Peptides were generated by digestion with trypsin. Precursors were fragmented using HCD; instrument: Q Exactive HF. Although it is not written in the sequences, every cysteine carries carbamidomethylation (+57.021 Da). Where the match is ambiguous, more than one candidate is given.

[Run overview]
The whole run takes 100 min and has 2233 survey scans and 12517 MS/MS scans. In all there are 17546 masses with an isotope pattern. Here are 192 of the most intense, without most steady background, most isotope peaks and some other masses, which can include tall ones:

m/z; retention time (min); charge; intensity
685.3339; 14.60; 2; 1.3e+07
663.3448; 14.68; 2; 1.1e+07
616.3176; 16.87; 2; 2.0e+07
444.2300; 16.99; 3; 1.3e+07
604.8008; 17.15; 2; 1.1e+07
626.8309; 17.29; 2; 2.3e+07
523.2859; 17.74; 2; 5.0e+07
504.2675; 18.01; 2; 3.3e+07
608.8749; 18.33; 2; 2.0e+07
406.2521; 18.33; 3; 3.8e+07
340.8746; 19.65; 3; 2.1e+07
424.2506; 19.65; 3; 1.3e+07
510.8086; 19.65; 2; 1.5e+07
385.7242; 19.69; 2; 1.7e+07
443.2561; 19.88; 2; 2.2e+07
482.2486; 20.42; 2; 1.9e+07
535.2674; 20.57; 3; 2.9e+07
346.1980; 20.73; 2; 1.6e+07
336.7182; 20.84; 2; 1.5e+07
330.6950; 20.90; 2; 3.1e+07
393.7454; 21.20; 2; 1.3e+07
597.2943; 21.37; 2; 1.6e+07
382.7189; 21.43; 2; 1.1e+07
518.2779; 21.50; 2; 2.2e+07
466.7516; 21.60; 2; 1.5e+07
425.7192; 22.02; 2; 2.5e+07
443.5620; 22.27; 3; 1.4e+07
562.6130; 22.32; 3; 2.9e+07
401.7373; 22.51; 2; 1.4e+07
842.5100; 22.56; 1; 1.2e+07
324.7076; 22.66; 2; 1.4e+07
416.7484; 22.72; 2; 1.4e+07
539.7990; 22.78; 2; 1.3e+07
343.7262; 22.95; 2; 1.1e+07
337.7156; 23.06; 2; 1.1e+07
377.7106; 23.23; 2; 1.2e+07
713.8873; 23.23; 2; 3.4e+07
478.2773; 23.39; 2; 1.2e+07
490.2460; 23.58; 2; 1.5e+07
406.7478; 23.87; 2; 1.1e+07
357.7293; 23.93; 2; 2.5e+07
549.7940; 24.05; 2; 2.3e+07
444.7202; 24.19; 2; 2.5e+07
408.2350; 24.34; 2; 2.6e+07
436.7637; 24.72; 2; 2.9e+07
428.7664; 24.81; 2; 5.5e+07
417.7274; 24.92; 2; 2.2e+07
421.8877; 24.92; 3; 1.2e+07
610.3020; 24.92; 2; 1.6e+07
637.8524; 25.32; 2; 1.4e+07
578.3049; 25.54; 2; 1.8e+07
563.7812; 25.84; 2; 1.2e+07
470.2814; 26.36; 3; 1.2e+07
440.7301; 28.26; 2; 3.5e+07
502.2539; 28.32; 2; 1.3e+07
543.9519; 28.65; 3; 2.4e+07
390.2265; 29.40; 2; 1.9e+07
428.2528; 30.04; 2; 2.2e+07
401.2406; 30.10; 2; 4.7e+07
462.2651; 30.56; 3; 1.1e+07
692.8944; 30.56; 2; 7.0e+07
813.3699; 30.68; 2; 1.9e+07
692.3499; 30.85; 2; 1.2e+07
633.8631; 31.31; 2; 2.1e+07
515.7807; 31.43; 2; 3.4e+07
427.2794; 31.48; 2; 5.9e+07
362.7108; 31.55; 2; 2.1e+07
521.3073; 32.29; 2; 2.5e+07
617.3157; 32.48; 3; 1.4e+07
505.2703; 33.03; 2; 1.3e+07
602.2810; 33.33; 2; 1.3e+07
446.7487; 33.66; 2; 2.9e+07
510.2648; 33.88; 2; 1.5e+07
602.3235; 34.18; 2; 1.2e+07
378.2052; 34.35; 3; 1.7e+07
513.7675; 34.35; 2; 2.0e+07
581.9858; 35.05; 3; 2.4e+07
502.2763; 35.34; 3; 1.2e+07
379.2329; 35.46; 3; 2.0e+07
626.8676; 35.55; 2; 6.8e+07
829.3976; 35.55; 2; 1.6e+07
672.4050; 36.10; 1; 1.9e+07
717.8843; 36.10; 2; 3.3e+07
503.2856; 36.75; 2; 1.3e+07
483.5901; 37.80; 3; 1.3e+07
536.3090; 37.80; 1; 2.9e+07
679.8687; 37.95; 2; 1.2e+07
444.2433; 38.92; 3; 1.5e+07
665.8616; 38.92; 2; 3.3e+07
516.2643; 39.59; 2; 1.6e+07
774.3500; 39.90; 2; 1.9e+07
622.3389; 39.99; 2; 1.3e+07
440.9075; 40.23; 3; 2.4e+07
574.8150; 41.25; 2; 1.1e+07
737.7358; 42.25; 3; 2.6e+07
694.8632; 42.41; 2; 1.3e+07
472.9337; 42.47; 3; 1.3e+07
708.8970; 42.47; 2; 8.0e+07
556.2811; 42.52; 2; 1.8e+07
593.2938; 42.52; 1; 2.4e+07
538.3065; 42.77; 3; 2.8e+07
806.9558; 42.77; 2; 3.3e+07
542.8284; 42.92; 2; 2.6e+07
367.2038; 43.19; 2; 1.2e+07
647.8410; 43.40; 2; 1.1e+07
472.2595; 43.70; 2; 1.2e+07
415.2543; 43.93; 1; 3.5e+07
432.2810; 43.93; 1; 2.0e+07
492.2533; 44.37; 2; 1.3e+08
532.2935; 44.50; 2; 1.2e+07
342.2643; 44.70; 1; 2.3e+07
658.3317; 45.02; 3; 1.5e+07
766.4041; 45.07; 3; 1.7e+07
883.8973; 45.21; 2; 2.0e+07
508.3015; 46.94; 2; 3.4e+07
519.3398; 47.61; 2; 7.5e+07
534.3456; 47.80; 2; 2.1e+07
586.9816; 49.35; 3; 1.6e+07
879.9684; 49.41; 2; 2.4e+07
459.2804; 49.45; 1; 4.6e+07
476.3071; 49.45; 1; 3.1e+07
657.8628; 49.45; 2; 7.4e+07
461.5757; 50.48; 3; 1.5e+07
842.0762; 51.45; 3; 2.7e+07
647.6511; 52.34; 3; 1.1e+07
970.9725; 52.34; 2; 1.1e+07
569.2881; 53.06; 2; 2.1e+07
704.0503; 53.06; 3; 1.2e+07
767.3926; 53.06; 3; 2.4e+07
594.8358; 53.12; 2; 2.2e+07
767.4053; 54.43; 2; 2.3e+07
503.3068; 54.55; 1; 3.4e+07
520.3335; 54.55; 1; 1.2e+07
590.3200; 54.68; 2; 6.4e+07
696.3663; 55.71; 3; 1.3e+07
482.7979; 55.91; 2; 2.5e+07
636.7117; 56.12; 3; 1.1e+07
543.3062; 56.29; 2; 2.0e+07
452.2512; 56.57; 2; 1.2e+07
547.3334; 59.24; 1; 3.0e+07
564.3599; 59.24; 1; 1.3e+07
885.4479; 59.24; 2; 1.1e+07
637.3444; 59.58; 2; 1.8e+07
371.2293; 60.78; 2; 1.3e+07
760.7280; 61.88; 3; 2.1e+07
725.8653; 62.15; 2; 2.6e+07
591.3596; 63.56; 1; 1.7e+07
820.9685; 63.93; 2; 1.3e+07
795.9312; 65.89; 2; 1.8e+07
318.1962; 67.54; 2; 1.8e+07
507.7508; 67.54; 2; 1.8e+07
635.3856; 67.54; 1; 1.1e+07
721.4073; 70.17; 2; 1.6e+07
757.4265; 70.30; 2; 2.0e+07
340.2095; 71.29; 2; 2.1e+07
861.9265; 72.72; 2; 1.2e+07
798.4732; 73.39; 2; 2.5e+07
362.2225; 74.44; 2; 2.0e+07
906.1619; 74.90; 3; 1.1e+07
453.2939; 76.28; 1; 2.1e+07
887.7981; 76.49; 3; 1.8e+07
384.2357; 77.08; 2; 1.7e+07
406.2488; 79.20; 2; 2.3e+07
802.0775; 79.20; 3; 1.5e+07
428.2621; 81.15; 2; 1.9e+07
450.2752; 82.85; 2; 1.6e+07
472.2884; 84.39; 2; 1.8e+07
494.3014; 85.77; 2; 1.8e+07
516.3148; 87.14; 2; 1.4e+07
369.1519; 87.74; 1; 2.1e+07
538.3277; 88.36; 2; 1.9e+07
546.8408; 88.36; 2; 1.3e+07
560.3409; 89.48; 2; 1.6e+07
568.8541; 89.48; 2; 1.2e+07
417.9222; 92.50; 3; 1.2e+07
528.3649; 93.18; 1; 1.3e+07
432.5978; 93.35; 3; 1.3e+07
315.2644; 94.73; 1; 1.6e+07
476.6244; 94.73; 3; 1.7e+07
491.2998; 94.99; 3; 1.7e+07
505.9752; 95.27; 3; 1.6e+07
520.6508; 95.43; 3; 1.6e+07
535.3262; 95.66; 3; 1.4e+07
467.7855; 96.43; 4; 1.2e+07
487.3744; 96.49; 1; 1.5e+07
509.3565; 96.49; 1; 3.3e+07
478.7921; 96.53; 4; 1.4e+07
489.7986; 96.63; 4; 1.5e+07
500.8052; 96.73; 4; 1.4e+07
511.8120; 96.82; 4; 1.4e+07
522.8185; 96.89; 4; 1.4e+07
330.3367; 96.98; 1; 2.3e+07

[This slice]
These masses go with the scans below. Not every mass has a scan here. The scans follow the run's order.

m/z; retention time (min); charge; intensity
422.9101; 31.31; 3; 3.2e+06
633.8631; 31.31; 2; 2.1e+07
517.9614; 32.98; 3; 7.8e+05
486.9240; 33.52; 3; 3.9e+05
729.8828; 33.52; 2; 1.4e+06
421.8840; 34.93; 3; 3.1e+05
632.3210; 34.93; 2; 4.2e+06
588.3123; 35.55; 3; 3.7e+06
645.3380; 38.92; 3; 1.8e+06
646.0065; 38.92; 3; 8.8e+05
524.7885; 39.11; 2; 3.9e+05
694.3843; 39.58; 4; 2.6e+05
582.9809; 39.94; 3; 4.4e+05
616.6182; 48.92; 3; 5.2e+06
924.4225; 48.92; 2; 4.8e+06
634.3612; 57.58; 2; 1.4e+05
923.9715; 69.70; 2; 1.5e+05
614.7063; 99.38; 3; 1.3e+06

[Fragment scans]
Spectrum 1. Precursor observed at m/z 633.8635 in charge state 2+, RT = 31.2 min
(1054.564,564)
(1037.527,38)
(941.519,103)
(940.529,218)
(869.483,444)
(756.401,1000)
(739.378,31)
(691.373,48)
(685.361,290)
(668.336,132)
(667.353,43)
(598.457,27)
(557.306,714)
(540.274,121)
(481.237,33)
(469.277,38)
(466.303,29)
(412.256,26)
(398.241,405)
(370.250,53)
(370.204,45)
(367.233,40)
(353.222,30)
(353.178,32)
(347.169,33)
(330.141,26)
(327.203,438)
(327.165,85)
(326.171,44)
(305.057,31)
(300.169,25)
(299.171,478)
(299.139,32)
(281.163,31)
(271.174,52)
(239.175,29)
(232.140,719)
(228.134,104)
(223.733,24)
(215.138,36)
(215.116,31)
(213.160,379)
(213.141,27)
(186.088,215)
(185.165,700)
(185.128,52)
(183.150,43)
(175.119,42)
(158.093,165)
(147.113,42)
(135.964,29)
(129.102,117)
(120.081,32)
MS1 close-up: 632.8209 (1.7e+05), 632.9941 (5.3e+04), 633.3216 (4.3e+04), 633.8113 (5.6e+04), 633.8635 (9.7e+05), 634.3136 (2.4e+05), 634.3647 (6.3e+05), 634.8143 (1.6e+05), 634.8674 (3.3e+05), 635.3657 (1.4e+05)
Candidate peptides: {"VINALAQPIDGR": 0.99}
Peak labels: y1 +R 175.119; y2 +G 232.140; y3 +D 347.169; y5 +PI 557.306; y6 +Q 685.361; y7 +A 756.401; y8 +L 869.483; y9 +A 940.529; y10 +N 1054.564; b2 +VI 213.160; b3 +N 327.203; b4 +A 398.241; y1-17 158.093; y2-17 215.116; y3-17 330.141; y5-17 540.274; y6-18 667.353; y6-17 668.336; y7-17 739.378; a2 185.165; internal AL 185.128; internal NA 186.088; internal IN 228.134; internal INA 299.171; internal PID 326.171; internal INAL 412.256

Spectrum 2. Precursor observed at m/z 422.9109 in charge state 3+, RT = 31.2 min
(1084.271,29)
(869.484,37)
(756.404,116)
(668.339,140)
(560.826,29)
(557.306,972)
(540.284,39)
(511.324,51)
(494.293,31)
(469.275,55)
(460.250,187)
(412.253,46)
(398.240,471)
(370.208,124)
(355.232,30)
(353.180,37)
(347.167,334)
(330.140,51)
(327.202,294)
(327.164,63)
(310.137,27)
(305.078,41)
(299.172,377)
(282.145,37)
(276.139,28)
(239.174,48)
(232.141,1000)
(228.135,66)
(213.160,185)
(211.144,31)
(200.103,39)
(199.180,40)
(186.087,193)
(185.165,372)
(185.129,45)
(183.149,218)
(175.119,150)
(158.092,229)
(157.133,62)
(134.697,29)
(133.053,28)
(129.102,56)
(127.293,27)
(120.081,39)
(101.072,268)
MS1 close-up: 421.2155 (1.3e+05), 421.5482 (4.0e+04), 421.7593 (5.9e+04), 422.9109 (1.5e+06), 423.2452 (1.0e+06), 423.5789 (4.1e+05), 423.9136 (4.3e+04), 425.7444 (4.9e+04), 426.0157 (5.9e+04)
Same neutral mass as scan 1, in a different charge state and at about the same time. Recurring here: scan 1's b3, b4, y1, y2, y3, y5, y7 and y8.
Candidate peptides: {"VINALAQPIDGR": 0.99}
Peak labels: y1 +R 175.119; y2 +G 232.141; y3 +D 347.167; y4 +I 460.250; y5 +P 557.306; y7 +AQ 756.404; y8 +L 869.484; b2 +VI 213.160; b3 +N 327.202; b4 +A 398.240; b5 +L 511.324; y1-17 158.092; y3-17 330.140; y6-17 668.339; b5-17 494.293; a2 185.165; internal AL-28 157.133; internal PI-28 183.149; internal AL 185.129; internal NA 186.087; internal AQ 200.103; internal PI 211.144; internal IN 228.135; internal INA 299.172; internal NALA 370.208; internal INAL 412.253; Q immonium 101.072

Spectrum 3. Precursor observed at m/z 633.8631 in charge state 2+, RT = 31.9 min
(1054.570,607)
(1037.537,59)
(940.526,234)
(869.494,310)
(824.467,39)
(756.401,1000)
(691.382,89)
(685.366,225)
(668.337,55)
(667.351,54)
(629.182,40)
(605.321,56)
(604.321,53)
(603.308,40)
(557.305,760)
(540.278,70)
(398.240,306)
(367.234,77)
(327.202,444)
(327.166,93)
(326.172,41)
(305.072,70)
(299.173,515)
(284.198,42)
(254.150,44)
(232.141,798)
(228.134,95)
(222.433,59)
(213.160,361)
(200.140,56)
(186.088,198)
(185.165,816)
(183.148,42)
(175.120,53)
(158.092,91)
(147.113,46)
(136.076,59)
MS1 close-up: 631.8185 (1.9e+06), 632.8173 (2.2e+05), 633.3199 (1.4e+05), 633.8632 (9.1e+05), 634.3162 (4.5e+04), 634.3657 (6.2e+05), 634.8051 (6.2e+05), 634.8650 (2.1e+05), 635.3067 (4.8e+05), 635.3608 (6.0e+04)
The same neutral mass as scan 2, at another charge. The peaks in common include that scan's b2, b3, b4, y1, y2, y5, y7 and y8.
Candidate peptides: {"VINALAQPIDGR": 0.99}
Peak labels: y1 +R 175.120; y2 +G 232.141; y5 +PID 557.305; y6 +Q 685.366; y7 +A 756.401; y8 +L 869.494; y9 +A 940.526; y10 +N 1054.570; b2 +VI 213.160; b3 +N 327.202; b4 +A 398.240; y1-17 158.092; y5-17 540.278; y6-18 667.351; y6-17 668.337; y10-17 1037.537; a2 185.165; internal NA 186.088; internal IN-28 200.140; internal IN 228.134; internal INA 299.173; internal PID 326.172

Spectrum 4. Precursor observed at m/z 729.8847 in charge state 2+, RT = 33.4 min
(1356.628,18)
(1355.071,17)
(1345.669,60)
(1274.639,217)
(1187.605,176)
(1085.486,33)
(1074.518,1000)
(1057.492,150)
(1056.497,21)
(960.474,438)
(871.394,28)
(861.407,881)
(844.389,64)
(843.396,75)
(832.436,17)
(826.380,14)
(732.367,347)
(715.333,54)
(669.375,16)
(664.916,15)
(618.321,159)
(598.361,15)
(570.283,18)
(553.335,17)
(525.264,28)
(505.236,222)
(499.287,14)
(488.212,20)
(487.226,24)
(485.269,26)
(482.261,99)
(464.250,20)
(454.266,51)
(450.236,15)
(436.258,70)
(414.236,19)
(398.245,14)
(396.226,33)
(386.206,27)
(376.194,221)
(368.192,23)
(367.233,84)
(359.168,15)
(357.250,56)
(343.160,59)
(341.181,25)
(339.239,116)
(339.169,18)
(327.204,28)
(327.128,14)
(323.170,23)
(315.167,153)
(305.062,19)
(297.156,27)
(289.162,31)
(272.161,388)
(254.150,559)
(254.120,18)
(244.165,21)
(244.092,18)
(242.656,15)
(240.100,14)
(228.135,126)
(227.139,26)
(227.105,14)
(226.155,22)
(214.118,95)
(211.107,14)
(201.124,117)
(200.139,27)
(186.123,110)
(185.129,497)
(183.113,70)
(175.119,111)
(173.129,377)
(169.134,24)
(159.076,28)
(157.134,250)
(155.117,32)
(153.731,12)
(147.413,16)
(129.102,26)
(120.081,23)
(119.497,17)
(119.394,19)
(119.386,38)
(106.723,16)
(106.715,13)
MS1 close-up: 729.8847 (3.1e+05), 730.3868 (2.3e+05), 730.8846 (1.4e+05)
Candidate peptides: {"LASINVENIESNR": 0.99}
Peak labels: y1 +R 175.119; y2 +N 289.162; y3 +S 376.194; y4 +E 505.236; y5 +I 618.321; y6 +N 732.367; y7 +E 861.407; y8 +V 960.474; y9 +N 1074.518; y10 +I 1187.605; y11 +S 1274.639; y12 +A 1345.669; b2 +LA 185.129; b3 +S 272.161; b5 +IN 499.287; b6 +V 598.361; y3-17 359.168; y4-18 487.226; y4-17 488.212; y6-17 715.333; y7-18 843.396; y7-17 844.389; y9-17 1057.492; b3-18 254.150; b4-18 367.233; b5-17 482.261; a2 157.134; a3 244.165; internal AS 159.076; internal SI-28 173.129; internal SI-18 183.113; internal NV-28 186.123; internal IN-28 200.139; internal SI 201.124; internal NV 214.118; internal IN 228.135; internal EN 244.092; internal SIN-18 297.156; internal SIN 315.167; internal INV 327.204; internal NVE 343.160; internal ASIN 386.206; internal SINV 414.236

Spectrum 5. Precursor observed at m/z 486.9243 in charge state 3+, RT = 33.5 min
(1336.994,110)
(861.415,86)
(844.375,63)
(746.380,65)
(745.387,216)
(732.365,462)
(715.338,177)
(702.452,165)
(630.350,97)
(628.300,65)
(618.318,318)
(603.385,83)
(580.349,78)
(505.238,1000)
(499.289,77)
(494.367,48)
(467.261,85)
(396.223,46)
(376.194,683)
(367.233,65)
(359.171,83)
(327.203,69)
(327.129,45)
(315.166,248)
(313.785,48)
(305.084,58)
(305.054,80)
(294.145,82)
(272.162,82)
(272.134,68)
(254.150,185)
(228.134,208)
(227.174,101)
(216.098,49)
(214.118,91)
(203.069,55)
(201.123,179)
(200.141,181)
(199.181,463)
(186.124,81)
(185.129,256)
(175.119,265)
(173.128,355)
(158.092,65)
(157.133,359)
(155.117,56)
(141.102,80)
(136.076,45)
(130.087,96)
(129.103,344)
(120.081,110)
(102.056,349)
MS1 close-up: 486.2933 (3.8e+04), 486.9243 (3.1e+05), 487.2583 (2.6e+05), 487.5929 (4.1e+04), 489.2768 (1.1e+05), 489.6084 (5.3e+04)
Same neutral mass as scan 4, at another charge and at about the same time. Shared peaks include that scan's b3, b5, y1, y3, y4, y5, y6 and y7.
Candidate peptides: {"LASINVENIESNR": 0.99}
Peak labels: y1 +R 175.119; y3 +SN 376.194; y4 +E 505.238; y5 +I 618.318; y6 +N 732.365; y7 +E 861.415; b2 +LA 185.129; b3 +S 272.162; b5 +IN 499.289; y1-17 158.092; y2-17 272.134; y3-17 359.171; y6-17 715.338; y7-17 844.375; b3-18 254.150; b4-18 367.233; b6-18 580.349; a2 157.133; internal SI-28 173.128; internal NV-28 186.124; internal IN-28 200.141; internal SI 201.123; internal NV 214.118; internal IN 228.134; internal SIN 315.166; internal INV 327.203; E immonium 102.056

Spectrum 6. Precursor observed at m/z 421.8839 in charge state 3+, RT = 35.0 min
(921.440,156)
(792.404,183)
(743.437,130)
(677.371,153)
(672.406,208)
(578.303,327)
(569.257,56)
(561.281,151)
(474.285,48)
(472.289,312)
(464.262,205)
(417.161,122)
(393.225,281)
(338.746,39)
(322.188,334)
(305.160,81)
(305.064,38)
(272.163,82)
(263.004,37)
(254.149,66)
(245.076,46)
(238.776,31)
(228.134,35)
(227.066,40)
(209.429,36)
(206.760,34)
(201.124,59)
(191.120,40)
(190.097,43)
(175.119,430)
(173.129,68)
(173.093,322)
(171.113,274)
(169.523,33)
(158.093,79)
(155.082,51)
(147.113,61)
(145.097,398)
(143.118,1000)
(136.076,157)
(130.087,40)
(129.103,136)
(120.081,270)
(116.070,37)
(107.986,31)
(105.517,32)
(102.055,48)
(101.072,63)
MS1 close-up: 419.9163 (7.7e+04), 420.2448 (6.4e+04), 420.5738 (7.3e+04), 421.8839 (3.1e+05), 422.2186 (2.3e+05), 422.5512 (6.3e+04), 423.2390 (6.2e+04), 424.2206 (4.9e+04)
Candidate peptides: {"GITAEDVNAAFR": 0.99}
Peak labels: y1 +R 175.119; y2 +F 322.188; y3 +A 393.225; y4 +A 464.262; y5 +N 578.303; y6 +V 677.371; y7 +D 792.404; y8 +E 921.440; b2 +GI 171.113; b3 +T 272.163; y1-17 158.093; y2-17 305.160; y5-17 561.281; b3-18 254.149; b6-18 569.257; a2 143.118; internal TA-28 145.097; internal TA-18 155.082; internal TA 173.093; internal ED-18 227.066; internal ED 245.076; internal TAED 417.161; E immonium 102.055; F immonium 120.081

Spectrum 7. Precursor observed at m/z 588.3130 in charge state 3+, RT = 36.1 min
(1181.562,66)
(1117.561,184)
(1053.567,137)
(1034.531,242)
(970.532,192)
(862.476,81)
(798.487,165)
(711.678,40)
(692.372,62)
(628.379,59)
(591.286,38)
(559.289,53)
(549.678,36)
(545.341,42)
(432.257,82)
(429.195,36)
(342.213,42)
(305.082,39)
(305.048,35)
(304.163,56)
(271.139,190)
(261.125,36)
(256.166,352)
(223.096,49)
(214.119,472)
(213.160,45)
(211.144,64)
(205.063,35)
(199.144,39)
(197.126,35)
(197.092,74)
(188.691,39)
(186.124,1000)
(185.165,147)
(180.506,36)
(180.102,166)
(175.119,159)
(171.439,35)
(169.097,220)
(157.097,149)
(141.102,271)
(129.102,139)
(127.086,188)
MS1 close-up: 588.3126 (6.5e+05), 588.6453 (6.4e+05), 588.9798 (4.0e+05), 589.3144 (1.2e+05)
Candidate peptides: {"NVGVVLM(ox)GDGLM(ox)IKER": 0.99}
Peak labels: y1 +R 175.119; y2 +E 304.163; y3 +K 432.257; y4 +I 545.341; y5 +M(ox) 692.372; y7 +GL 862.476; y9 +GD 1034.531; y10 +M(ox) 1181.562; y10(2+) 591.286; b2 +NV 214.119; b3 +G 271.139; y5-64 628.379; y7-64 798.487; y9-64 970.532; y10-64 1117.561; y10-64(2+) 559.289; b2-17 197.092; a2 186.124; internal VG-28 129.102; internal VG 157.097; internal VL-28 185.165; internal VV 199.144; internal M(ox)G 205.063; internal VL 213.160; internal VGV 256.166; internal LM(ox) 261.125

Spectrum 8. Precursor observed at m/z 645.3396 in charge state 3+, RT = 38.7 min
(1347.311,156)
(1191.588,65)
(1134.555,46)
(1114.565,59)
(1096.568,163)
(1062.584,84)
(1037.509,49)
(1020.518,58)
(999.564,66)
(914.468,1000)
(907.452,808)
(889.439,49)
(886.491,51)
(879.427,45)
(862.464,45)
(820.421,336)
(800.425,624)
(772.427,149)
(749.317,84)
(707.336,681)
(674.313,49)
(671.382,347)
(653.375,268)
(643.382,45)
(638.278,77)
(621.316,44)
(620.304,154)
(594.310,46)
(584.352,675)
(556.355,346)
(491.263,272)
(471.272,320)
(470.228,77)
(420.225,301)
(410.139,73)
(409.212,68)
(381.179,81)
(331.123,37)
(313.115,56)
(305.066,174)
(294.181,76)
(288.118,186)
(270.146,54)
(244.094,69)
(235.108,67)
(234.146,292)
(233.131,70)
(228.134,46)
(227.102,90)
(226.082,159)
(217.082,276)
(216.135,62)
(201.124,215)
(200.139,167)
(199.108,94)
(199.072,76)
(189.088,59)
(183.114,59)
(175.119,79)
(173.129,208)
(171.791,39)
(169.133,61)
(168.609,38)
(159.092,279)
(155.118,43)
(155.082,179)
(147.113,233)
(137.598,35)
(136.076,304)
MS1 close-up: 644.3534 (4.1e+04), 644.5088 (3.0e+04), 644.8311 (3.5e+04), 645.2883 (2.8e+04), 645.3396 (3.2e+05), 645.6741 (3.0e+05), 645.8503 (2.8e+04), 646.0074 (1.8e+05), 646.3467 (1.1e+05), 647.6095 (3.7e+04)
Candidate peptides: {"RVSAGLSENLSLSEAWSK": 0.99}
Peak labels: y1 +K 147.113; y2 +S 234.146; y3 +W 420.225; y4 +A 491.263; y5 +E 620.304; y6 +S 707.336; y7 +L 820.421; y8 +S 907.452; b5 471.272; b6 +L 584.352; b7 +S 671.382; b8 +E 800.425; b9 +N 914.468; y2-18 216.135; b7-18 653.375; b11-18 1096.568; a6 556.355; a8 772.427; internal LS-28 173.129; internal LS-18 183.114; internal SE-28 189.088; internal SE-18 199.072; internal NL-28 200.139; internal LS 201.124; internal SE 217.082; internal EN-18 226.082; internal NL 228.134; internal EN 244.094; internal SEA 288.118; internal SEN-18 313.115; internal SEN 331.123; W immonium 159.092

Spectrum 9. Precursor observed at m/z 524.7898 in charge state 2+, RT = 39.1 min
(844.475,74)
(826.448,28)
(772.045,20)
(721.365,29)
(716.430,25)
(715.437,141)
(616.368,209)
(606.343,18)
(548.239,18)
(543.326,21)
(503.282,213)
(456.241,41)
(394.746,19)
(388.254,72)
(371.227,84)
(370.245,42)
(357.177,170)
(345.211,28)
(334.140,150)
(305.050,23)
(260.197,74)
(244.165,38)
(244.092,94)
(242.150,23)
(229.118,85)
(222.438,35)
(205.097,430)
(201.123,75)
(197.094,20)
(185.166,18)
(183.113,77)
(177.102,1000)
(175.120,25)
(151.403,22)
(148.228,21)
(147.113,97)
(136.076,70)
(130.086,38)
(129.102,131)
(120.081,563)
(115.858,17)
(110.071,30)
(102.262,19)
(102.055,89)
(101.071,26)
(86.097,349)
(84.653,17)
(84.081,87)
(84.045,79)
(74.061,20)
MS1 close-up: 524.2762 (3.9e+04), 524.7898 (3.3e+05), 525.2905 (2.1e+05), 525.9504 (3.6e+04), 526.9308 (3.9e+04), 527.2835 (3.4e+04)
Candidate peptides: {"GFEVIDQIK": 0.99}
Peak labels: y1 +K 147.113; y2 +I 260.197; y3 +Q 388.254; y4 +D 503.282; y5 +I 616.368; y6 +V 715.437; y7 +E 844.475; b2 +GF 205.097; b3 +E 334.140; y1-18 129.102; y1-17 130.086; y3-18 370.245; y3-17 371.227; a2 177.102; internal EV-28 201.123; internal EV 229.118; internal QI 242.150; internal DQ 244.092; internal IDQ 357.177; E-18 immonium 84.045; K-17 immonium 84.081; L/I immonium 86.097; Q immonium 101.071; E immonium 102.055; F immonium 120.081

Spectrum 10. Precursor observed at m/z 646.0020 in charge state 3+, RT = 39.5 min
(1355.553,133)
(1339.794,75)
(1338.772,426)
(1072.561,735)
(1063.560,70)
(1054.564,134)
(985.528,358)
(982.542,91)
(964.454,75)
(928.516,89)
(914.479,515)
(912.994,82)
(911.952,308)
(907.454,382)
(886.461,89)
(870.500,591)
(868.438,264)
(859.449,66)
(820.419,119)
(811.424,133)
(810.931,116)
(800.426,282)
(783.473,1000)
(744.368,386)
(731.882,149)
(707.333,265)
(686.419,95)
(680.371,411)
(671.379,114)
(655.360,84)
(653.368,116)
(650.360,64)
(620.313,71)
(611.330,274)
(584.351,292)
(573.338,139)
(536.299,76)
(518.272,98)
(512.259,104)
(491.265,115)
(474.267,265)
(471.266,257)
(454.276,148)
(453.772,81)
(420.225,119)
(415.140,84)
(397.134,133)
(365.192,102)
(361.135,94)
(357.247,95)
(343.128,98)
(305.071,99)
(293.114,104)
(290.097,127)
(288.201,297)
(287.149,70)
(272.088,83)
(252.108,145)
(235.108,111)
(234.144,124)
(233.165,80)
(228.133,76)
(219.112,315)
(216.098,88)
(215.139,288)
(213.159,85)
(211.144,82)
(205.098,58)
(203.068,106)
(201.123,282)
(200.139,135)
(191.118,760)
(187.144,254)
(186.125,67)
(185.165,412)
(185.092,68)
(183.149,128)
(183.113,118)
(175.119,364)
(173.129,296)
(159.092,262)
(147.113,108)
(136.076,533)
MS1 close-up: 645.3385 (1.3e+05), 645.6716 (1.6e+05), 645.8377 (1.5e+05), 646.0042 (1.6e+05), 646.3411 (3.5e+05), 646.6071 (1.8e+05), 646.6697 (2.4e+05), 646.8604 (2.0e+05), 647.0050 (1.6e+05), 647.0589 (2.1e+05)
Candidate peptides: {"RVSAGLSENLSLSEAWSK picked at isotope +2": 0.90, "RVSAGLSEN(deam)LSLSEAWSK picked at isotope +1": 0.05}
A deamidated peptide is hard to tell from a heavier isotope of the unmodified one.
Peak labels (top candidate): y1 +K 147.113; y2 +S 234.144; y3 +W 420.225; y4 +A 491.265; y5 +E 620.313; y6 +S 707.333; y7 +L 820.419; y8 +S 907.454; b5 471.266; b6 +L 584.351; b7 +S 671.379; b8 +E 800.426; b9 +N 914.479; b7-18 653.368; W immonium 159.092

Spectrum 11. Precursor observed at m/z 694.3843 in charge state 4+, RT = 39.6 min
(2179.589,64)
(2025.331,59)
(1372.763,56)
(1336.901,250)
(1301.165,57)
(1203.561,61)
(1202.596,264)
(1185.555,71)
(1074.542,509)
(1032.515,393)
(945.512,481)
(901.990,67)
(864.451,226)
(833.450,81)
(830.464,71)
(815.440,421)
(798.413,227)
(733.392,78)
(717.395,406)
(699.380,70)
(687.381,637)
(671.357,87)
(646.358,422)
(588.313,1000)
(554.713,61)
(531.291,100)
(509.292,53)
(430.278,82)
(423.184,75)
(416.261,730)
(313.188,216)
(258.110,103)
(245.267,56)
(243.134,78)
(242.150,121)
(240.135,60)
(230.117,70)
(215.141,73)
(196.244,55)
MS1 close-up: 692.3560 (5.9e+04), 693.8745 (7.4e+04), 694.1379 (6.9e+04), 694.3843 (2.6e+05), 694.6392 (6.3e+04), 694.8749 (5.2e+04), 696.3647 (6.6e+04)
Candidate peptides: {"IEQYNREVKIVNTGTVLQVGDGIAR picked at isotope +2": 0.85, "another sequence or form": 0.15}
Peak labels: y4 416.261; y5 +D 531.291; y6 +G 588.313; y7 +V 687.381; y8 +Q 815.440; b2 +IE 243.134; b8 1032.515; b11 +KIV 1372.763; y8-17 798.413; a2 215.141; internal LQ 242.150; internal EQ 258.110

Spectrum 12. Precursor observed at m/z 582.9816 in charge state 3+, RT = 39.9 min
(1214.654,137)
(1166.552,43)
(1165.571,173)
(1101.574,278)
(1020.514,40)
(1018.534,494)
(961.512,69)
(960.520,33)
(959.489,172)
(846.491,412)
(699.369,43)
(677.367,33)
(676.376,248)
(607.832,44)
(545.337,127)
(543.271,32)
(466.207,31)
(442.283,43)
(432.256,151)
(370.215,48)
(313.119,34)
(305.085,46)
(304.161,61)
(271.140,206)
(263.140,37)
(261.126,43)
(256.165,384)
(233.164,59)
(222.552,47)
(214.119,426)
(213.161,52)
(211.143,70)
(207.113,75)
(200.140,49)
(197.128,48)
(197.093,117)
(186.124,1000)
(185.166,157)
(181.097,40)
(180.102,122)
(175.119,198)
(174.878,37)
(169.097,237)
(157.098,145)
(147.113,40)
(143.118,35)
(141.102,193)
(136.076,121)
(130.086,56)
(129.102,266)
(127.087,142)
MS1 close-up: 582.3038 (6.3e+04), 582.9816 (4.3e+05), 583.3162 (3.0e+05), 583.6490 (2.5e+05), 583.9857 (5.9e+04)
Against scan 7, the neutral mass is about 15.99 Da lighter. Recurring here: that scan's b2, b3, y1, y2, y3 and y4. Moved by the same mass: that scan's y5 to 676.376, y7 to 846.491, y9 to 1018.534, y10 to 1165.571.
Candidate peptides: {"NVGVVLM(ox)GDGLMIKER": 0.99}
Peak labels: y1 +R 175.119; y2 +E 304.161; y3 +K 432.256; y4 +I 545.337; y5 +M 676.376; y7 +GL 846.491; y8 +D 961.512; y9 +G 1018.534; y10 +M(ox) 1165.571; b2 +NV 214.119; b3 +G 271.140; y10-64 1101.574; y11-64 1214.654; b2-17 197.093; a2 186.124; internal VG-28 129.102; internal VG 157.098; internal VL-28 185.166; internal VL 213.161; internal VGV 256.165; internal LM(ox) 261.126

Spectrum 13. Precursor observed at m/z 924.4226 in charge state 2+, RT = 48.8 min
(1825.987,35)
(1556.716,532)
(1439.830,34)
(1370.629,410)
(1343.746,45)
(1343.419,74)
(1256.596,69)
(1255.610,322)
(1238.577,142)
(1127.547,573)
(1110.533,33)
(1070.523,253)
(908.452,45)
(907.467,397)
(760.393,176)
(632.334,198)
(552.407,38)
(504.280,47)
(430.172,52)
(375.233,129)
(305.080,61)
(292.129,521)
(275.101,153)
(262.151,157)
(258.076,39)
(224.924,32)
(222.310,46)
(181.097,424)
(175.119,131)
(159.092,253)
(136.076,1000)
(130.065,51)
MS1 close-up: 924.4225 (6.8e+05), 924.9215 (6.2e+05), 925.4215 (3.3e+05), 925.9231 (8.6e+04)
Candidate peptides: {"YQWDQGYFQQEISR": 0.99}
Peak labels: y1 +R 175.119; y2 +S 262.151; y3 +I 375.233; y4 +E 504.280; y5 +Q 632.334; y6 +Q 760.393; y7 +F 907.467; y8 +Y 1070.523; y9 +G 1127.547; y10 +Q 1255.610; y11 +D 1370.629; y12 +W 1556.716; b2 +YQ 292.129; y9-17 1110.533; y10-17 1238.577; b2-17 275.101; internal QWD 430.172; Y immonium 136.076; W immonium 159.092

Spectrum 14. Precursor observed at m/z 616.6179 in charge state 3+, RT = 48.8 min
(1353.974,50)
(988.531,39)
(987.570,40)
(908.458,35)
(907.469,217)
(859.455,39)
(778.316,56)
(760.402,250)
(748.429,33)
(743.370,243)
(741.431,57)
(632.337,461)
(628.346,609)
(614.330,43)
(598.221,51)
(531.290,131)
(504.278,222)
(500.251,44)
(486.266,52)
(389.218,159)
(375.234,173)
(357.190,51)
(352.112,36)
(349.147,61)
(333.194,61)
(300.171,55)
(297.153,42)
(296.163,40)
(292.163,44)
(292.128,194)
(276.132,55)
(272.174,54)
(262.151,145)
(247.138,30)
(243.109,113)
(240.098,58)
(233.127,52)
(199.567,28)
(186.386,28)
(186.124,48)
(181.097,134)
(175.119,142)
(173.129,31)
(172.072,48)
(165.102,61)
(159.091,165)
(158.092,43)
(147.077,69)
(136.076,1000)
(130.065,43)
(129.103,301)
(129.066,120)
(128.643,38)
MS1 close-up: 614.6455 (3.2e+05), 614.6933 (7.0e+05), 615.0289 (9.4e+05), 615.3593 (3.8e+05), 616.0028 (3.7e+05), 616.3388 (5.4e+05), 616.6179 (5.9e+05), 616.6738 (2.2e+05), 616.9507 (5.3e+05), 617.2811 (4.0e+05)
Same neutral mass as scan 13, in a different charge state and at about the same time. Recurring here: scan 13's b2, y1, y2, y3, y4, y5, y6 and y7.
Candidate peptides: {"YQWDQGYFQQEISR": 0.99}
Peak labels: y1 +R 175.119; y2 +S 262.151; y3 +I 375.234; y4 +E 504.278; y5 +Q 632.337; y6 +Q 760.402; y7 +F 907.469; b2 +YQ 292.128; b6 778.316; y1-17 158.092; y4-18 486.266; y5-18 614.330; y6-17 743.370; internal FQ 276.132; Y immonium 136.076; W immonium 159.091

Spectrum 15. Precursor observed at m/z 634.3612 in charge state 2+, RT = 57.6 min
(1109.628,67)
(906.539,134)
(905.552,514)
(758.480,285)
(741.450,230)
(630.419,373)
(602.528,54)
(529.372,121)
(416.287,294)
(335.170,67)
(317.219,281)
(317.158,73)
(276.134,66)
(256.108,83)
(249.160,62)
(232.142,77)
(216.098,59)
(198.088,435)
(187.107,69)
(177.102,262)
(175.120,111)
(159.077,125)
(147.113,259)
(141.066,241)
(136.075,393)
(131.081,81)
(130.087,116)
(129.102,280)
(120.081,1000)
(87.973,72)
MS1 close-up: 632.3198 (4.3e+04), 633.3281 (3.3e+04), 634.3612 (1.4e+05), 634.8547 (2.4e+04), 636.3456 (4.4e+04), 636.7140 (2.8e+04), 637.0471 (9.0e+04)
Candidate peptides: {"GTGFFQTIVGLK": 0.99}
Peak labels: y1 +K 147.113; y3 +GL 317.219; y4 +V 416.287; y5 +I 529.372; y6 +T 630.419; y7 +Q 758.480; y8 +F 905.552; y10 +GF 1109.628; b2 +GT 159.077; b3 +G 216.098; y1-18 129.102; y1-17 130.087; y7-17 741.450; b2-18 141.066; b3-18 198.088; a2 131.081; internal FQ 276.134; F immonium 120.081

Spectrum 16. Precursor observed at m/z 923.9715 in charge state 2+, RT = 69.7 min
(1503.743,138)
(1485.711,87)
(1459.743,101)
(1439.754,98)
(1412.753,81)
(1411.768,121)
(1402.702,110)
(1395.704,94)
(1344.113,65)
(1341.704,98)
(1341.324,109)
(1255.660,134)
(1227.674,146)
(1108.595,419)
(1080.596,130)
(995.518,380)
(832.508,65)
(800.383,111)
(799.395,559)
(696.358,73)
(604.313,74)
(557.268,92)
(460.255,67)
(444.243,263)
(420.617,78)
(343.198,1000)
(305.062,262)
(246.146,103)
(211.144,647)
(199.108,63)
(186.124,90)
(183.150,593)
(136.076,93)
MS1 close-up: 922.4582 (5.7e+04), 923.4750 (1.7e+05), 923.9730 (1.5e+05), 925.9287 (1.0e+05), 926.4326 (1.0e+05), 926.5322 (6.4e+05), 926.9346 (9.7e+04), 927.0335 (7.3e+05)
Candidate peptides: {"GIDRDLEPVLFM(ox)TPLN picked at isotope +1": 0.95}
Peak labels: y2 +LN 246.146; y3 +P 343.198; y4 +T 444.243; b5 557.268; b7 +LE 799.395; b9 +PV 995.518; b10 +L 1108.595; b11 +F 1255.660; b12 +M(ox) 1402.702; b13 +T 1503.743; b13-64 1439.754; a11 1227.674; internal PL-28 183.150; internal TP 199.108; internal PL 211.144; internal PVLFM(ox) 604.313

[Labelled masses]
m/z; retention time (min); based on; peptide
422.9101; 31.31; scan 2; VINALAQPIDGR
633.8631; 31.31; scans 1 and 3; VINALAQPIDGR
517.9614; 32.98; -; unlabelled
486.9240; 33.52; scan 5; LASINVENIESNR
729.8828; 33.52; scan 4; LASINVENIESNR
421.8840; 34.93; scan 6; GITAEDVNAAFR
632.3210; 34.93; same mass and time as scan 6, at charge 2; GITAEDVNAAFR
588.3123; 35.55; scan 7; NVGVVLM(ox)GDGLM(ox)IKER
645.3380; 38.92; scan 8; RVSAGLSENLSLSEAWSK
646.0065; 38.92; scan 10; RVSAGLSENLSLSEAWSK picked at isotope +2
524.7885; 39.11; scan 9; GFEVIDQIK
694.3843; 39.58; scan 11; IEQYNREVKIVNTGTVLQVGDGIAR picked at isotope +2
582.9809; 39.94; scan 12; NVGVVLM(ox)GDGLMIKER
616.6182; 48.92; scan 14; YQWDQGYFQQEISR
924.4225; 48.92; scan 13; YQWDQGYFQQEISR
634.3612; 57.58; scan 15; GTGFFQTIVGLK
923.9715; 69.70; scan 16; GIDRDLEPVLFM(ox)TPLN picked at isotope +1
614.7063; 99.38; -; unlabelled